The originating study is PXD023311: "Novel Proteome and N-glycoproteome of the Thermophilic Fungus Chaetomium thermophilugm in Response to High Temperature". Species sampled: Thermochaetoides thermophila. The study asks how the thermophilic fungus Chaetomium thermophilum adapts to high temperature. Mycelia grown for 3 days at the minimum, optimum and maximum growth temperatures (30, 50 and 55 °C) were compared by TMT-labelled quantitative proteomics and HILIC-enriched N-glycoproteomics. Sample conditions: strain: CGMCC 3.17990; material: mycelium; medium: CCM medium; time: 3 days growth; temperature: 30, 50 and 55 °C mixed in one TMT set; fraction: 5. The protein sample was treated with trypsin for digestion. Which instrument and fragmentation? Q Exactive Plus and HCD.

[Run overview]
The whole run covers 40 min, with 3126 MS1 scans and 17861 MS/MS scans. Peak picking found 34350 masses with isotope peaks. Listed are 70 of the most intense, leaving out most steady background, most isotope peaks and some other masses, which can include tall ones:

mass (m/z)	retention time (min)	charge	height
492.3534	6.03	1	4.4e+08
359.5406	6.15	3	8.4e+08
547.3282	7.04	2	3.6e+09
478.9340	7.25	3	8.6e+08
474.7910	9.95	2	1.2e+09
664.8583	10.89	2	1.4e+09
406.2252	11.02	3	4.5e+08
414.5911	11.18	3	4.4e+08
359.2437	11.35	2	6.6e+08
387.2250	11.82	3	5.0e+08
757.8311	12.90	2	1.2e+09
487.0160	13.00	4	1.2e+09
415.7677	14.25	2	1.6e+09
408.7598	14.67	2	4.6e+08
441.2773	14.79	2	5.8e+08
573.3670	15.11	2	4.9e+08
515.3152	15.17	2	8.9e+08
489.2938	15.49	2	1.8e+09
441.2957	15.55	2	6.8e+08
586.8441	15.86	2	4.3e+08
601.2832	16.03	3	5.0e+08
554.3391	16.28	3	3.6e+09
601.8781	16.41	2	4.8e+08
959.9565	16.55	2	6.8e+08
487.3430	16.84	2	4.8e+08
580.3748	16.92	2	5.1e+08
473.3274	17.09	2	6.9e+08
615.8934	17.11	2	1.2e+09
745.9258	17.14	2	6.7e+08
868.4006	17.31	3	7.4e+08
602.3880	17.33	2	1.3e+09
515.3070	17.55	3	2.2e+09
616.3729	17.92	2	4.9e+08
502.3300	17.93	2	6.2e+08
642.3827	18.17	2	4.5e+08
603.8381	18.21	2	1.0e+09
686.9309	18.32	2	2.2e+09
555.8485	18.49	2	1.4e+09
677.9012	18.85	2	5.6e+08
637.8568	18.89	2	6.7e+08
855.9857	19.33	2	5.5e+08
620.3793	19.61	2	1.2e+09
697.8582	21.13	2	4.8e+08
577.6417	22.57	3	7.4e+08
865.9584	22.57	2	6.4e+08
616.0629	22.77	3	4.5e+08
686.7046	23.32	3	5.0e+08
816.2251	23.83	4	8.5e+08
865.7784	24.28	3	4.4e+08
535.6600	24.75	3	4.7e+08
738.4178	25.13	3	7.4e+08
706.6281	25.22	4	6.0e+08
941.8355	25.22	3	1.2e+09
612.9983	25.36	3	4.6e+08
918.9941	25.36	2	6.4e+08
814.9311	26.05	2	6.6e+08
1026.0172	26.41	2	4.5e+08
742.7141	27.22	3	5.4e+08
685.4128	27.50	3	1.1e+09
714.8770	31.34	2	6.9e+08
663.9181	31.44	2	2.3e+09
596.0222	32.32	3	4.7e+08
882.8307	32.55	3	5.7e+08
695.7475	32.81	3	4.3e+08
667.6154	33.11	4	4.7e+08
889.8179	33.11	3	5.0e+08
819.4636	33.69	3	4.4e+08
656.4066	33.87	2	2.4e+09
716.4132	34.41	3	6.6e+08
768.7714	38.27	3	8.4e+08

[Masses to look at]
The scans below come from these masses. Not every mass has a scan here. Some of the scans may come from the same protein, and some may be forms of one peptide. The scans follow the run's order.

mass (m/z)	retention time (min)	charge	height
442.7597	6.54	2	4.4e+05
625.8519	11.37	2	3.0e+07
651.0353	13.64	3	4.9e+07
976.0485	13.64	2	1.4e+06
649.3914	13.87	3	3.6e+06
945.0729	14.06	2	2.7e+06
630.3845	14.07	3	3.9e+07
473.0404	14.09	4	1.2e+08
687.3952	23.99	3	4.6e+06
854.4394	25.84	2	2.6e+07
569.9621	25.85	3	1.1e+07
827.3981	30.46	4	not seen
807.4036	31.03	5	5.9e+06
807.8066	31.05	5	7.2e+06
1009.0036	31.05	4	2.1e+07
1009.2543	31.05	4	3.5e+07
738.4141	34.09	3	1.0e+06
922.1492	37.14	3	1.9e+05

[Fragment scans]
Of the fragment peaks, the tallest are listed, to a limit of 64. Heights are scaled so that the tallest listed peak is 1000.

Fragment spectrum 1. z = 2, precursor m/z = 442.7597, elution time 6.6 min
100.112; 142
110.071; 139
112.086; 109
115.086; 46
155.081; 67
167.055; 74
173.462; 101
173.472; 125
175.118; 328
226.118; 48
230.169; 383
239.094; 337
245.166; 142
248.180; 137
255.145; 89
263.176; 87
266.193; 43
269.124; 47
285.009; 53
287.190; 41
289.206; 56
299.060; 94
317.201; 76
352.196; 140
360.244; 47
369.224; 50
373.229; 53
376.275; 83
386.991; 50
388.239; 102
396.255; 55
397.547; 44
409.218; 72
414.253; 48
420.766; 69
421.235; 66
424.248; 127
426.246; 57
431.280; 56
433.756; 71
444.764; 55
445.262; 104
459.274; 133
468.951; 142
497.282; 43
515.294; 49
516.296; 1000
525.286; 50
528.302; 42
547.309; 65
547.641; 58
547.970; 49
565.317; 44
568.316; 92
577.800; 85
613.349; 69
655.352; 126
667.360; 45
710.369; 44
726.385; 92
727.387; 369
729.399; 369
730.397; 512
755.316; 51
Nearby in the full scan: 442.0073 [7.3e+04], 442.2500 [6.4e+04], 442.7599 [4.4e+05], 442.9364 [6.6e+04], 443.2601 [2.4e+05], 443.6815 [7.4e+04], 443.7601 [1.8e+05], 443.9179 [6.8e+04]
Fragment annotation: {"imm(R-17)": 112.086, "y1": 175.118, "internal AGP": 226.118, "tag ion": 230.169, "y2-17": 255.145, "a1": 289.206, "b1": 317.201, "y3-17": 352.196, "a2": 360.244, "y3": 369.224, "b2": 388.239, "y4-17": 409.218, "y4": 426.246, "a3": 431.280, "prec-18(2+)": 433.756, "b3": 459.274, "y5": 497.282, "b4": 516.296, "y6": 568.316, "b5": 613.349}
Call: [TMT6plex]-SAAGPPR (confidence 0.99)

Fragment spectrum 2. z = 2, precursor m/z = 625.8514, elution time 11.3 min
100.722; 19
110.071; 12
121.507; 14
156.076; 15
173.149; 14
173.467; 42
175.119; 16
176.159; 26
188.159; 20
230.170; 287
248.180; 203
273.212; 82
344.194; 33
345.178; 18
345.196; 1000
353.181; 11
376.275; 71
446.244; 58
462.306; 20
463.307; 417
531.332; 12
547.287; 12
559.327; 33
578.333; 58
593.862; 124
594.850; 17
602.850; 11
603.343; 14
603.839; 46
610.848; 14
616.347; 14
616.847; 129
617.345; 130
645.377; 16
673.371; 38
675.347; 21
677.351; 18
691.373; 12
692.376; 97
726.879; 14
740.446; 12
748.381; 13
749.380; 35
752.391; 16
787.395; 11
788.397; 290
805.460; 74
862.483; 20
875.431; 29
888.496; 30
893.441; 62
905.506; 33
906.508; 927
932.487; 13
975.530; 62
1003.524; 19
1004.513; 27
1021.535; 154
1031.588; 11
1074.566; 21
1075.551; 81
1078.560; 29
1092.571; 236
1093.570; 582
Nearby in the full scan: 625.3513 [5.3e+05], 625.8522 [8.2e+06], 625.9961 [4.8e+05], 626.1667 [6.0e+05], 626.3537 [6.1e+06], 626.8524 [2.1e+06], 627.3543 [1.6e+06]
Fragment annotation: {"tag ion": 230.170, "b1": 345.196, "y1": 376.275, "b2": 446.244, "y2": 463.307, "a3": 531.332, "b3": 559.327, "y3": 578.333, "prec-18(2+)": 616.847, "prec-17(2+)": 617.345, "a4": 645.377, "b4": 673.371, "y4-17": 675.347, "y4": 692.376, "b5": 788.397, "y5": 805.460, "b6": 875.431, "y6-18": 888.496, "y6": 906.508}
Call: [TMT6plex]-N[Deamidated]TLNDSK[TMT6plex] (confidence 0.99)

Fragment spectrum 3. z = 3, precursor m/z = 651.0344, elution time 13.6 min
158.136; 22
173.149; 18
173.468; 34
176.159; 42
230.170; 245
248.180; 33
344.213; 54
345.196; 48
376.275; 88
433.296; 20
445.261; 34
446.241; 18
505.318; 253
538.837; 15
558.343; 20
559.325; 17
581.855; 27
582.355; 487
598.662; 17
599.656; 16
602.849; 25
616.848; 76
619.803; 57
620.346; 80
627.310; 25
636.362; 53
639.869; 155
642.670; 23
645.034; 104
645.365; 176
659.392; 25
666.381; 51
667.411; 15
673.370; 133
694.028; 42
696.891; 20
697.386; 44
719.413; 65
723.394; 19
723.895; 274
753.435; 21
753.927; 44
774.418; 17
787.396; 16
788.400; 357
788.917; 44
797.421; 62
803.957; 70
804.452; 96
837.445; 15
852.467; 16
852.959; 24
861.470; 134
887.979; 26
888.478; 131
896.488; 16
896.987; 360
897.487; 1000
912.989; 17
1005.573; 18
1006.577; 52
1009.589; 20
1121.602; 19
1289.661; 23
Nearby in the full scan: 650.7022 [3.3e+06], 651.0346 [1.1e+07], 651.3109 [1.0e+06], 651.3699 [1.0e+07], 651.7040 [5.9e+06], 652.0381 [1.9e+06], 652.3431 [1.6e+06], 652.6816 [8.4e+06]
Compared with scan 2, this peptide measures about 700.39 Da heavier. Shared peaks include that scan's b4, b5 and y1.
Fragment annotation: {"tag ion": 230.170, "b1": 344.213, "y1": 376.275, "b2": 445.261, "y2": 505.318, "y5(2+)": 538.837, "b3": 558.343, "y6(2+)": 582.355, "b7(2+)": 616.848, "y3": 620.346, "y7(2+)": 639.869, "prec-18(3+)": 645.034, "prec-17(3+)": 645.365, "internal DSK[TMT6plex]V": 659.392, "b8(2+)": 666.381, "b4": 673.370, "y8(2+)": 697.386, "y4": 719.413, "b9(2+)": 723.895, "y9(2+)": 753.927, "b5": 788.400, "y10(2+)": 804.452}
Call: [TMT6plex]-NTLN[Deamidated]DSK[TMT6plex]VDEK[TMT6plex] (confidence 0.85); alternatively [TMT6plex]-N[Deamidated]TLNDSK[TMT6plex]VDEK[TMT6plex] (confidence 0.15)

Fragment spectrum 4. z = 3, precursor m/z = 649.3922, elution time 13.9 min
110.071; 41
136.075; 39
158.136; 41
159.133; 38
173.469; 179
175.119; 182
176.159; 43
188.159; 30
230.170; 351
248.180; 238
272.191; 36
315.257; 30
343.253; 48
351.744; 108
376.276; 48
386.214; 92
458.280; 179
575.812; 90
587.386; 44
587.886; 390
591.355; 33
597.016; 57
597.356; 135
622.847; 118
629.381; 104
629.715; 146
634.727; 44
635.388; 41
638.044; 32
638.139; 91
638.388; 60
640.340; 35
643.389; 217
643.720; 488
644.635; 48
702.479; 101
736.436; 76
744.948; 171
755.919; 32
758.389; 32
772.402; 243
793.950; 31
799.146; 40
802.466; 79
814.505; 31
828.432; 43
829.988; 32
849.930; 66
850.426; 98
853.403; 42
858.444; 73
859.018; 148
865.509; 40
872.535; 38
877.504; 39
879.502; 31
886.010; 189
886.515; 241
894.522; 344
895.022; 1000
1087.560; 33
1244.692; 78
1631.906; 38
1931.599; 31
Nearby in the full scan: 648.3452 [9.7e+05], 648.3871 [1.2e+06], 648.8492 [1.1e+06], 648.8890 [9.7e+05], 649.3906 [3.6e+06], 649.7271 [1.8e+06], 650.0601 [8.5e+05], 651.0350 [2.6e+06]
Fragment annotation: nothing assigned
Call: none found

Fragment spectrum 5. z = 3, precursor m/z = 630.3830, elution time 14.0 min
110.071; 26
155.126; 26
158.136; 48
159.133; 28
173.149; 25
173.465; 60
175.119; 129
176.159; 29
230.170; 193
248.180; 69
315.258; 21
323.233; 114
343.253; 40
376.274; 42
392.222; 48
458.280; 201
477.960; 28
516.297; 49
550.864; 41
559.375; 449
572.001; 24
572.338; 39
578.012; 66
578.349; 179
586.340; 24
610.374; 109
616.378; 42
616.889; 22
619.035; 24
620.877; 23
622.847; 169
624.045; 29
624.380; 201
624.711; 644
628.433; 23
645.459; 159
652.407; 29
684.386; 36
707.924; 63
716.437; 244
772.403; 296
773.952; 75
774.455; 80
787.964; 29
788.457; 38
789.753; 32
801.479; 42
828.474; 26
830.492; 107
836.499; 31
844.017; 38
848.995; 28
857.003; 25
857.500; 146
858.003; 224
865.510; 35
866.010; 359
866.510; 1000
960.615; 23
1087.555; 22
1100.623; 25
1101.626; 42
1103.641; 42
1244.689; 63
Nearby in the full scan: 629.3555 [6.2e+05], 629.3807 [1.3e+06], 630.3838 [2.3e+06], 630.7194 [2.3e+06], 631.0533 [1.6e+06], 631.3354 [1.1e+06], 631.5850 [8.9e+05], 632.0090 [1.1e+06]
Fragment annotation: {"y1": 175.119, "tag ion": 230.170, "a1": 315.258, "y3(2+)": 323.233, "b1": 343.253, "b2": 458.280, "y8(3+)": 477.960, "y5-17(2+)": 550.864, "y5(2+)": 559.375, "b3": 586.340, "y6(2+)": 616.889, "b7(2+)": 622.847, "prec-18(3+)": 624.380, "prec-17(3+)": 624.711, "y3-17": 628.433, "y3": 645.459, "y7(2+)": 652.407, "y8-17(2+)": 707.924, "y8(2+)": 716.437, "b5": 772.403, "y9(2+)": 773.952, "y9(2+) iso1": 774.455, "b8(2+)": 801.479, "b7": 1244.689}
Call: [TMT6plex]-LDQADK[TMT6plex]DK[TMT6plex]LR (confidence 0.99)

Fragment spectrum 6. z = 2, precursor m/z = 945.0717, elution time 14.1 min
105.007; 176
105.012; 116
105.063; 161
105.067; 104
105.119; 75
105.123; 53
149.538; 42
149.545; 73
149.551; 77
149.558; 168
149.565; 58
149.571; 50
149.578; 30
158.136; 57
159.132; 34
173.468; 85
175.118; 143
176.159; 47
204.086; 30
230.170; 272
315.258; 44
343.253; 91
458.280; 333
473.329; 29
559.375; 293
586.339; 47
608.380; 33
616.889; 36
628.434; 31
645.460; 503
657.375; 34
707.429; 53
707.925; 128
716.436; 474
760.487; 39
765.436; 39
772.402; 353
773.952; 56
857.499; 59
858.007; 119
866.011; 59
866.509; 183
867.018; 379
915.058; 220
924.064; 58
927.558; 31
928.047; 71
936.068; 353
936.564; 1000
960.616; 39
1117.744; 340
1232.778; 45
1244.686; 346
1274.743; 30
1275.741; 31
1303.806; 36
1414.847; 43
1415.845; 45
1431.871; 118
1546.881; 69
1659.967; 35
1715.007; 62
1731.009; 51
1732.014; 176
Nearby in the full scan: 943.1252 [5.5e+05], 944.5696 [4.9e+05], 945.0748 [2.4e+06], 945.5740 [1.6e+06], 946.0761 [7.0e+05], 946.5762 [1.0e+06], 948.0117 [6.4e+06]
Same neutral mass as scan 5, at another charge and at about the same time. Shared peaks include scan 5's b5, b7, y1, y3, y5(2+), y6(2+), y8(2+) and y9(2+).
Fragment annotation: {"y1": 175.118, "tag ion": 230.170, "a1": 315.258, "b1": 343.253, "b2": 458.280, "y5(2+)": 559.375, "b3": 586.339, "y6-17(2+)": 608.380, "y6(2+)": 616.889, "y3-17": 628.434, "y3": 645.460, "b4": 657.375, "y8-18(2+)": 707.429, "y8-17(2+)": 707.925, "y8(2+)": 716.436, "y4": 760.487, "y9-17(2+)": 765.436, "b5": 772.402, "y9(2+)": 773.952, "prec-18(2+)": 936.068, "prec-17(2+)": 936.564, "y5": 1117.744, "y6": 1232.778, "b7": 1244.686, "y7": 1303.806, "y8-17": 1414.847, "y8-17 iso1": 1415.845, "y8": 1431.871, "y9": 1546.881}
Call: [TMT6plex]-LDQADK[TMT6plex]DK[TMT6plex]LR (confidence 0.99)

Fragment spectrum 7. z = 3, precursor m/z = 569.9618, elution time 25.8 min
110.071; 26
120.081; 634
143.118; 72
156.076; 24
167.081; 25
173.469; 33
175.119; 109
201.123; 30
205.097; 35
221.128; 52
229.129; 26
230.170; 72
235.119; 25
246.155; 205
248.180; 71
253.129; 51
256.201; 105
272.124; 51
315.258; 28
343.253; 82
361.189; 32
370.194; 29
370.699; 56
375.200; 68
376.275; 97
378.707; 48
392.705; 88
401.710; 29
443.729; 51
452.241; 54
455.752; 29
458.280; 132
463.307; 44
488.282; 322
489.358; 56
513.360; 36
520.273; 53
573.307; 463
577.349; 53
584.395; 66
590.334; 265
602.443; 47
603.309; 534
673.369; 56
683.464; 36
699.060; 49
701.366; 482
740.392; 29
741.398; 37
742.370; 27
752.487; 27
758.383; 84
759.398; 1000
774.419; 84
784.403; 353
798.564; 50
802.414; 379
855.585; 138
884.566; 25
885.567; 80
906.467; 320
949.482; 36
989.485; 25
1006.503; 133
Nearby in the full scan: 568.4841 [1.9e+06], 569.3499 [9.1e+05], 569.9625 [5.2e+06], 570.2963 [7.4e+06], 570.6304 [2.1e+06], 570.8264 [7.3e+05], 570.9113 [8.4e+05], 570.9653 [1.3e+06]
Fragment annotation: {"imm(F)": 120.081, "y1": 175.119, "internal FG": 205.097, "y2-17": 229.129, "tag ion": 230.170, "y2": 246.155, "internal GVD": 272.124, "a1": 315.258, "b1": 343.253, "y3": 375.200, "b2": 458.280, "y4": 488.282, "b3": 573.307, "y5": 603.309, "a4": 673.369, "b4": 701.366, "y7-17": 742.370, "y7": 759.398, "a5": 774.419, "b5-18": 784.403, "b5": 802.414, "y8": 906.467, "b6": 949.482, "b7-17": 989.485, "b7": 1006.503}
Call: [TMT6plex]-IDDQTFGVDLEAR (confidence 0.99)
Apparently also in the isolation window: [TMT6plex]-AVIAVSLTSNEASDLNSK[TMT6plex], charge 4, m/z 570.07; its peaks: y1 376.275, y2 463.307, b3 513.360, y3 577.349, b4 584.395, b5 683.464

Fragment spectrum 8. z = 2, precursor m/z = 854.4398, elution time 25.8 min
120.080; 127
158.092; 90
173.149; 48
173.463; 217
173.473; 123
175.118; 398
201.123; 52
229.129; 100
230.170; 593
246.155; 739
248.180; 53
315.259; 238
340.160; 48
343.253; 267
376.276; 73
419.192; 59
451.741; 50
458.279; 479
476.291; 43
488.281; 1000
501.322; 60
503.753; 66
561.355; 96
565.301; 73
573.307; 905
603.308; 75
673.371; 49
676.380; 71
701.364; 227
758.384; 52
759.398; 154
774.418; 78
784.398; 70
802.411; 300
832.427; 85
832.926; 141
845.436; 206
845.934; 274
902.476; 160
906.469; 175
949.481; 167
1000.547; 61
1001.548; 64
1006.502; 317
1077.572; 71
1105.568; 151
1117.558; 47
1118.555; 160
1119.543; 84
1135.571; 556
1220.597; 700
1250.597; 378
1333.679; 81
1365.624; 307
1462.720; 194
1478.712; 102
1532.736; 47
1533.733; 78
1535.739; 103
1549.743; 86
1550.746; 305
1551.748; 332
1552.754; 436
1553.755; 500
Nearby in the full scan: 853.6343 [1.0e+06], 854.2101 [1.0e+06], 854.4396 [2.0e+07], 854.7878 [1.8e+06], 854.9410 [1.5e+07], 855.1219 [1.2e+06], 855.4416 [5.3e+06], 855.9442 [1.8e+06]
The same neutral mass as scan 7, at another charge and at about the same time. Shared peaks include that scan's b6, b7, y1, y2, y4, y5, y7 and y8.
Fragment annotation: {"imm(F)": 120.080, "y1-17": 158.092, "y1": 175.118, "y2-17": 229.129, "tag ion": 230.170, "y2": 246.155, "a1": 315.259, "b1": 343.253, "internal FGVD": 419.192, "b2": 458.279, "y4": 488.281, "b3": 573.307, "y5": 603.308, "a4": 673.371, "b4": 701.364, "y7": 759.398, "a5": 774.418, "b5-18": 784.398, "b5": 802.411, "prec-18(2+)": 845.436, "prec-18(2+) iso1": 845.934, "y8": 906.469, "b6": 949.481, "b7": 1006.502, "a8": 1077.572, "b8": 1105.568, "y10-18": 1117.558, "y10": 1135.571, "b9": 1220.597, "y11": 1250.597, "b10": 1333.679, "y12": 1365.624, "b11": 1462.720}
Call: [TMT6plex]-IDDQTFGVDLEAR (confidence 0.99)

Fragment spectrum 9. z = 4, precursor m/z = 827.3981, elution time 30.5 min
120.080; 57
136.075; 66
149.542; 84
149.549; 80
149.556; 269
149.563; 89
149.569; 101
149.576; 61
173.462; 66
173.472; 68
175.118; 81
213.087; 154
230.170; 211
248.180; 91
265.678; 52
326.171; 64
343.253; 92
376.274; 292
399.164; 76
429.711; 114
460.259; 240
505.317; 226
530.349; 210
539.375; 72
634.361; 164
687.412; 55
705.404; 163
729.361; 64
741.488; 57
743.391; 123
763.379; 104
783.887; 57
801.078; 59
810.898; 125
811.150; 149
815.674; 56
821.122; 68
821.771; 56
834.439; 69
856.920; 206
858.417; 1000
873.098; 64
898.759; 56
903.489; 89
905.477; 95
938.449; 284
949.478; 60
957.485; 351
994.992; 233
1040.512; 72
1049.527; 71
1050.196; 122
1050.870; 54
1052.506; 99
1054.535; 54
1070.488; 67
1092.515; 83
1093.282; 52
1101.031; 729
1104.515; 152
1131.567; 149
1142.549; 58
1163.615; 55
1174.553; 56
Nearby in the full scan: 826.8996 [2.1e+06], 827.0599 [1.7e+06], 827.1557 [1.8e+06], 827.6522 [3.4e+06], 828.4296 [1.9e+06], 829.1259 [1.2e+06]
Fragment annotation: {"imm(F)": 120.080, "imm(Y)": 136.075, "internal PD": 213.087, "tag ion": 230.170, "internal PDL": 326.171, "y1": 376.274, "internal PWD": 399.164, "b2": 460.259, "y2": 505.317, "y3": 634.361, "b4": 743.391, "prec-64(4+)": 810.898, "prec-64(4+) iso1": 811.150, "y5": 834.439, "y12(2+)": 856.920, "b5": 858.417, "y6": 905.477, "y13(2+)": 938.449, "b6": 957.485, "y14(2+)": 994.992, "y15(2+)": 1052.506, "y16-17(2+)": 1092.515, "y16(2+)": 1101.031, "b7": 1104.515, "y8": 1131.567, "y17-64(2+)": 1142.549, "y17(2+)": 1174.553}
Call: [TMT6plex]-ETPWDVM[Oxidation]PDLYFYRDPEAEAEEK[TMT6plex] selected as M+2 (confidence 0.99)

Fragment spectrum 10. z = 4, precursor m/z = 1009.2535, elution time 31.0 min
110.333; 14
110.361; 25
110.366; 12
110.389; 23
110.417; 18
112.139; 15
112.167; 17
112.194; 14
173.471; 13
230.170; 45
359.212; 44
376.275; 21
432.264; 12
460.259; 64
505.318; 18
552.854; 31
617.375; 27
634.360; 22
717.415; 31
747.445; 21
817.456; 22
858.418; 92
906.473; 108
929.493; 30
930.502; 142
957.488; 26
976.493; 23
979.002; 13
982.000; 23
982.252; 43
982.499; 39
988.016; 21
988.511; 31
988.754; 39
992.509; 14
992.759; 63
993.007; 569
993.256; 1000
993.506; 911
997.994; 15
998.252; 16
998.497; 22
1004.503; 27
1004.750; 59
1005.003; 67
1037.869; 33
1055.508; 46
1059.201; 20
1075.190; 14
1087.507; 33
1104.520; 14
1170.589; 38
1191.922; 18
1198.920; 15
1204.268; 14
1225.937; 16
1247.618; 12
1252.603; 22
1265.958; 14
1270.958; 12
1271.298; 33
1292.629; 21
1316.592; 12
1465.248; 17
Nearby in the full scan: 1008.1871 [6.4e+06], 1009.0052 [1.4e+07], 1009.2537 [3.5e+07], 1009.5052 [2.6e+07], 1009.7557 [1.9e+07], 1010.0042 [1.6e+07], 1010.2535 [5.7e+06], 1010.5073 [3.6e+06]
Fragment annotation: {"tag ion": 230.170, "b1": 359.212, "y1": 376.275, "a2": 432.264, "b2": 460.259, "y2": 505.318, "y5(2+)": 552.854, "y6(2+)": 617.375, "y3": 634.360, "y8(2+)": 717.415, "y4": 747.445, "y10(2+)": 817.456, "b5": 858.418, "y18(3+)": 906.473, "a6": 929.493, "y12(2+)": 930.502, "b6": 957.488, "y13-18(2+)": 979.002, "y13(2+)": 988.016, "y13(2+) iso1": 988.511, "prec-64(4+)": 993.007, "prec-64(4+) iso1": 993.256, "prec-64(4+) iso2": 993.506, "prec-18(4+)": 1004.503, "prec-17(4+)": 1004.750, "prec-17(4+) iso1": 1005.003, "y22(3+)": 1059.201, "b15(2+)": 1087.507, "b7": 1104.520, "y25(3+)": 1191.922, "b9-64": 1252.603, "b9": 1316.592, "y20(2+)": 1465.248}
Call: [TMT6plex]-ETPWDVM[Oxidation]PDLYFYRDPEAEAEEK[TMT6plex]IEEK[TMT6plex] selected as M+1 (confidence 0.99)

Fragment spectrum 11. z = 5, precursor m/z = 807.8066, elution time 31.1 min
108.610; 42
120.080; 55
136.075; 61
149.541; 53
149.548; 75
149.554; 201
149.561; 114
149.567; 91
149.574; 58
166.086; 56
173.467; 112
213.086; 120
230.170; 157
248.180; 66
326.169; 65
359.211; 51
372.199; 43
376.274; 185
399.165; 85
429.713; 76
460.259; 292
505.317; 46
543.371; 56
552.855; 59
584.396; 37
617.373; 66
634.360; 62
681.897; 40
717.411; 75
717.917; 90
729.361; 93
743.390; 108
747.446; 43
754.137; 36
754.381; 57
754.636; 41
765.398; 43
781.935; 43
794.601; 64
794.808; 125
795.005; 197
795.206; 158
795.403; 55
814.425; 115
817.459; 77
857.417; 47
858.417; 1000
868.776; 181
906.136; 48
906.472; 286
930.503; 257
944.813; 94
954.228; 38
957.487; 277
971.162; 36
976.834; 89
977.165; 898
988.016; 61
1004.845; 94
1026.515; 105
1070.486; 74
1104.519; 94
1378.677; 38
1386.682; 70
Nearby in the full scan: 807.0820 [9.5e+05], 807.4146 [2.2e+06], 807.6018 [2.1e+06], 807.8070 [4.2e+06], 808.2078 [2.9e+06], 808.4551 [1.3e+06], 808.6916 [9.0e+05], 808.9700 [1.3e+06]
Fragment annotation: {"imm(F)": 120.080, "imm(Y)": 136.075, "internal PD": 213.086, "tag ion": 230.170, "internal PDL": 326.169, "b1": 359.211, "y1": 376.274, "internal PWD": 399.165, "b2": 460.259, "y2": 505.317, "y5(2+)": 552.855, "y6(2+)": 617.373, "y3": 634.360, "y7(2+)": 681.897, "y8(2+)": 717.411, "y8(2+) iso1": 717.917, "b4": 743.390, "y4": 747.446, "y15(3+)": 765.398, "y9(2+)": 781.935, "prec-64(5+)": 794.601, "prec-64(5+) iso1": 794.808, "prec-64(5+) iso2": 795.005, "prec-64(5+) iso3": 795.206, "y16(3+)": 814.425, "y10(2+)": 817.459, "b5": 858.417, "y17(3+)": 868.776, "y18(3+)": 906.472, "y12(2+)": 930.503, "y19(3+)": 944.813, "b6": 957.487, "y20(3+)": 977.165, "y13(2+)": 988.016, "b7": 1104.519}
Call: [TMT6plex]-ETPWDVM[Oxidation]PDLYFYRDPEAEAEEK[TMT6plex]IEEK[TMT6plex] selected as M+2 (confidence 0.99)

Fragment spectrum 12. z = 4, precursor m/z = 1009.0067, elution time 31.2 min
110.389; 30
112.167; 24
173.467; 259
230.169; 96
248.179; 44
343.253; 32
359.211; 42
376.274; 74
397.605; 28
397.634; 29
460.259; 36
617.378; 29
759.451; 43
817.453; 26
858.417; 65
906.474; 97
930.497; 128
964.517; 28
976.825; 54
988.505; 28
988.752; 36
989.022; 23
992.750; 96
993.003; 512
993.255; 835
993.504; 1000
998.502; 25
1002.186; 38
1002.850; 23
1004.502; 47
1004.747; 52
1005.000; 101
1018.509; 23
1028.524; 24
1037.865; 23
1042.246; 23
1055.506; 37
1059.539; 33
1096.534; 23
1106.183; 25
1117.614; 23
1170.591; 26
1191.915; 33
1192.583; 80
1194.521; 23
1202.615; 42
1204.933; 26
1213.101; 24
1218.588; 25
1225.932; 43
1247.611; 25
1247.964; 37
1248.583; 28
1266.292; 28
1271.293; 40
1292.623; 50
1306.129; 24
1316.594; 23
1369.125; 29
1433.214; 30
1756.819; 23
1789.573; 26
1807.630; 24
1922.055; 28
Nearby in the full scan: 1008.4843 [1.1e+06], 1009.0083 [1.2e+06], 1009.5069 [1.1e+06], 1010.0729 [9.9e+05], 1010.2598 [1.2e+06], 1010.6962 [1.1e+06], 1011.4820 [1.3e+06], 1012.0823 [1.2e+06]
Fragment annotation: {"tag ion": 230.169, "b1": 359.211, "y1": 376.274, "b2": 460.259, "y6(2+)": 617.378, "y10(2+)": 817.453, "b5": 858.417, "y18(3+)": 906.474, "y12(2+)": 930.497, "prec-64(4+)": 993.003, "prec-64(4+) iso1": 993.255, "prec-64(4+) iso2": 993.504, "prec-18(4+)": 1004.502, "prec-17(4+)": 1004.747, "prec-17(4+) iso1": 1005.000, "y25(3+)": 1191.915, "b9": 1316.594}
Call: [TMT6plex]-ETPWDVM[Oxidation]PDLYFYRDPEAEAEEK[TMT6plex]IEEK[TMT6plex] (confidence 0.90)

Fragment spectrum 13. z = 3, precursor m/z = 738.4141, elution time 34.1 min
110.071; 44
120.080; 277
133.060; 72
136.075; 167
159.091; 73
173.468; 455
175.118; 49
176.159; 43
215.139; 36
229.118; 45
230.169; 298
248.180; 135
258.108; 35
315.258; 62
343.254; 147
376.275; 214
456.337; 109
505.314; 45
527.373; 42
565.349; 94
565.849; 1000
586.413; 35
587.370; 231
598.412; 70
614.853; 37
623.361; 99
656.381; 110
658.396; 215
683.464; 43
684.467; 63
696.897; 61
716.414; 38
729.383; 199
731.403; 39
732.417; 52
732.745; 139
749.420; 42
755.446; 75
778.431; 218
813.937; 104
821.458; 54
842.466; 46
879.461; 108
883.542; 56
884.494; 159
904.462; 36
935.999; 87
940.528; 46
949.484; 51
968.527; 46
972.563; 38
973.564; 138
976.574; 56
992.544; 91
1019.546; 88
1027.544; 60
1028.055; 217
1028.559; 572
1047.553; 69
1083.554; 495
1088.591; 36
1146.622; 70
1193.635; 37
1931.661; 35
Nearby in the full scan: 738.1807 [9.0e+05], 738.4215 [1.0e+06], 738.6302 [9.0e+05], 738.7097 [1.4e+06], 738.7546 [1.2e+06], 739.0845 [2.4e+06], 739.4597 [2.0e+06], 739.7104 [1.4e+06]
Fragment annotation: {"imm(F)": 120.080, "imm(Y)": 136.075, "tag ion": 230.169, "a1": 315.258, "b1": 343.254, "y1": 376.275, "b2": 456.337, "y6(2+)": 565.849, "y3": 587.370, "y7-17(2+)": 614.853, "y7(2+)": 623.361, "b4": 658.396, "y8(2+)": 696.897, "y4": 716.414, "prec-18(3+)": 732.417, "prec-17(3+)": 732.745, "b9(2+)": 749.420, "y9(2+)": 778.431, "b10(2+)": 813.937, "b5": 821.458, "y11(2+)": 879.461, "y12(2+)": 935.999, "a6": 940.528, "b6": 968.527, "b7": 1083.554}
Call: [TMT6plex]-LISDYFN[Deamidated]GK[TMT6plex]EPNK[TMT6plex] (confidence 0.99)

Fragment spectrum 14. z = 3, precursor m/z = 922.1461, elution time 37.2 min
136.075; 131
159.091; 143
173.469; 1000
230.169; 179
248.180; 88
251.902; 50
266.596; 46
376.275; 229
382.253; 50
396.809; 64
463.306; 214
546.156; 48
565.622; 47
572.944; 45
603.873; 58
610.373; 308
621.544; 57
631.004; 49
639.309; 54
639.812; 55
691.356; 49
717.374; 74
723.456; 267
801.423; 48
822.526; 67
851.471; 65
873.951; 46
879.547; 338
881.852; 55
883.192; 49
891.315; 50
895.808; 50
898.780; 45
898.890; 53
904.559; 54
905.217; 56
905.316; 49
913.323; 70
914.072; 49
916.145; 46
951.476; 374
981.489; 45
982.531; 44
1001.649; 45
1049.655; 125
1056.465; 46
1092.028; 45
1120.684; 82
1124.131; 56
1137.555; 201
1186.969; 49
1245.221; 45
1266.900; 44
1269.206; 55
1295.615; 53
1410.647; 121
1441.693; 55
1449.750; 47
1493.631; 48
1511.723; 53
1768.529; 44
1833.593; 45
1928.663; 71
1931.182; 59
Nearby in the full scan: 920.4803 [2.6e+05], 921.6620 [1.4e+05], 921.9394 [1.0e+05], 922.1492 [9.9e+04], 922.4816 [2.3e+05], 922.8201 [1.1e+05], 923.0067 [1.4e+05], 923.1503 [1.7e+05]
Fragment annotation: {"imm(Y)": 136.075, "imm(W)": 159.091, "tag ion": 230.169, "y1": 376.275, "y2": 463.306, "y3": 610.373, "b5": 717.374, "y4": 723.456, "y5": 822.526, "y6": 879.547, "prec-18(3+)": 916.145, "b7": 951.476, "y8": 1049.655, "y9": 1120.684, "b8": 1137.555, "b10": 1295.615, "b11": 1410.647}
Call: [TMT6plex]-PGFADSFWSADYAAGLGVLFSK[TMT6plex] (confidence 0.99)

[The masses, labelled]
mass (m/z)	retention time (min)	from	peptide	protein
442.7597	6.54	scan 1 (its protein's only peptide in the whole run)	[TMT6plex]-SAAGPPR	t-SNARE coiled-coil homology domain-containing protein (G0S0W7) (rests on one peptide)
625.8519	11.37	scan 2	[TMT6plex]-N[Deamidated]TLNDSK[TMT6plex]	Heat shock protein 70-like protein (G0RYP6)
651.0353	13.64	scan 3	[TMT6plex]-NTLN[Deamidated]DSK[TMT6plex]VDEK[TMT6plex] (site uncertain)	Heat shock protein 70-like protein (G0RYP6)
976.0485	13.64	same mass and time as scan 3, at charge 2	[TMT6plex]-NTLN[Deamidated]DSK[TMT6plex]VDEK[TMT6plex] (site uncertain)	Heat shock protein 70-like protein (G0RYP6)
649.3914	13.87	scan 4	unknown	-
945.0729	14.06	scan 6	[TMT6plex]-LDQADK[TMT6plex]DK[TMT6plex]LR	Heat shock protein 70-like protein (G0RYP6)
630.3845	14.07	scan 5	[TMT6plex]-LDQADK[TMT6plex]DK[TMT6plex]LR	Heat shock protein 70-like protein (G0RYP6)
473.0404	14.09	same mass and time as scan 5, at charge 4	[TMT6plex]-LDQADK[TMT6plex]DK[TMT6plex]LR	Heat shock protein 70-like protein (G0RYP6)
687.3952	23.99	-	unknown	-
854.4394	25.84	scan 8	[TMT6plex]-IDDQTFGVDLEAR	Putative rho-GTPase-activating protein (G0S834)
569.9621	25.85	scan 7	[TMT6plex]-IDDQTFGVDLEAR	Putative rho-GTPase-activating protein (G0S834)
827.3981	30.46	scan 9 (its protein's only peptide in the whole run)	[TMT6plex]-ETPWDVM[Oxidation]PDLYFYRDPEAEAEEK[TMT6plex] selected as M+2	RPS0 (rests on one peptide)
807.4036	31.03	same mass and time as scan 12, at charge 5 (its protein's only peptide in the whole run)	[TMT6plex]-ETPWDVM[Oxidation]PDLYFYRDPEAEAEEK[TMT6plex]IEEK[TMT6plex]	RPS0 (rests on one peptide)
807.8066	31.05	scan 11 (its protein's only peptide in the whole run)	[TMT6plex]-ETPWDVM[Oxidation]PDLYFYRDPEAEAEEK[TMT6plex]IEEK[TMT6plex] selected as M+2	RPS0 (rests on one peptide)
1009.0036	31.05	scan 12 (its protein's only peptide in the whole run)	[TMT6plex]-ETPWDVM[Oxidation]PDLYFYRDPEAEAEEK[TMT6plex]IEEK[TMT6plex]	RPS0 (rests on one peptide)
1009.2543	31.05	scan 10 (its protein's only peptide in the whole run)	[TMT6plex]-ETPWDVM[Oxidation]PDLYFYRDPEAEAEEK[TMT6plex]IEEK[TMT6plex] selected as M+1	RPS0 (rests on one peptide)
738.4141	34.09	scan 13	[TMT6plex]-LISDYFN[Deamidated]GK[TMT6plex]EPNK[TMT6plex]	Heat shock protein 70-like protein (G0RYP6)
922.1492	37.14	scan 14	[TMT6plex]-PGFADSFWSADYAAGLGVLFSK[TMT6plex]	Putative rho-GTPase-activating protein (G0S834)

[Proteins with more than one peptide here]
- Scans 2, 3, 5, 6 and 13: 4 peptides of Heat shock protein 70-like protein (CTHT_0007430, G0RYP6, Chaetomium thermophilum). These scans cover residues 347-359 and 550-570 of its 649 residues.
- Scans 7, 8 and 14: 2 peptides of Putative rho-GTPase-activating protein (CTHT_0029220, G0S834, Chaetomium thermophilum). These scans cover residues 2-23 and 458-470 of its 899 residues.
- Scans 9, 10, 11 and 12: 2 peptides of Small ribosomal subunit protein uS2 (RPS0, G0RYF9, Chaetomium thermophilum). These scans cover residues 195-221 of its 285 residues.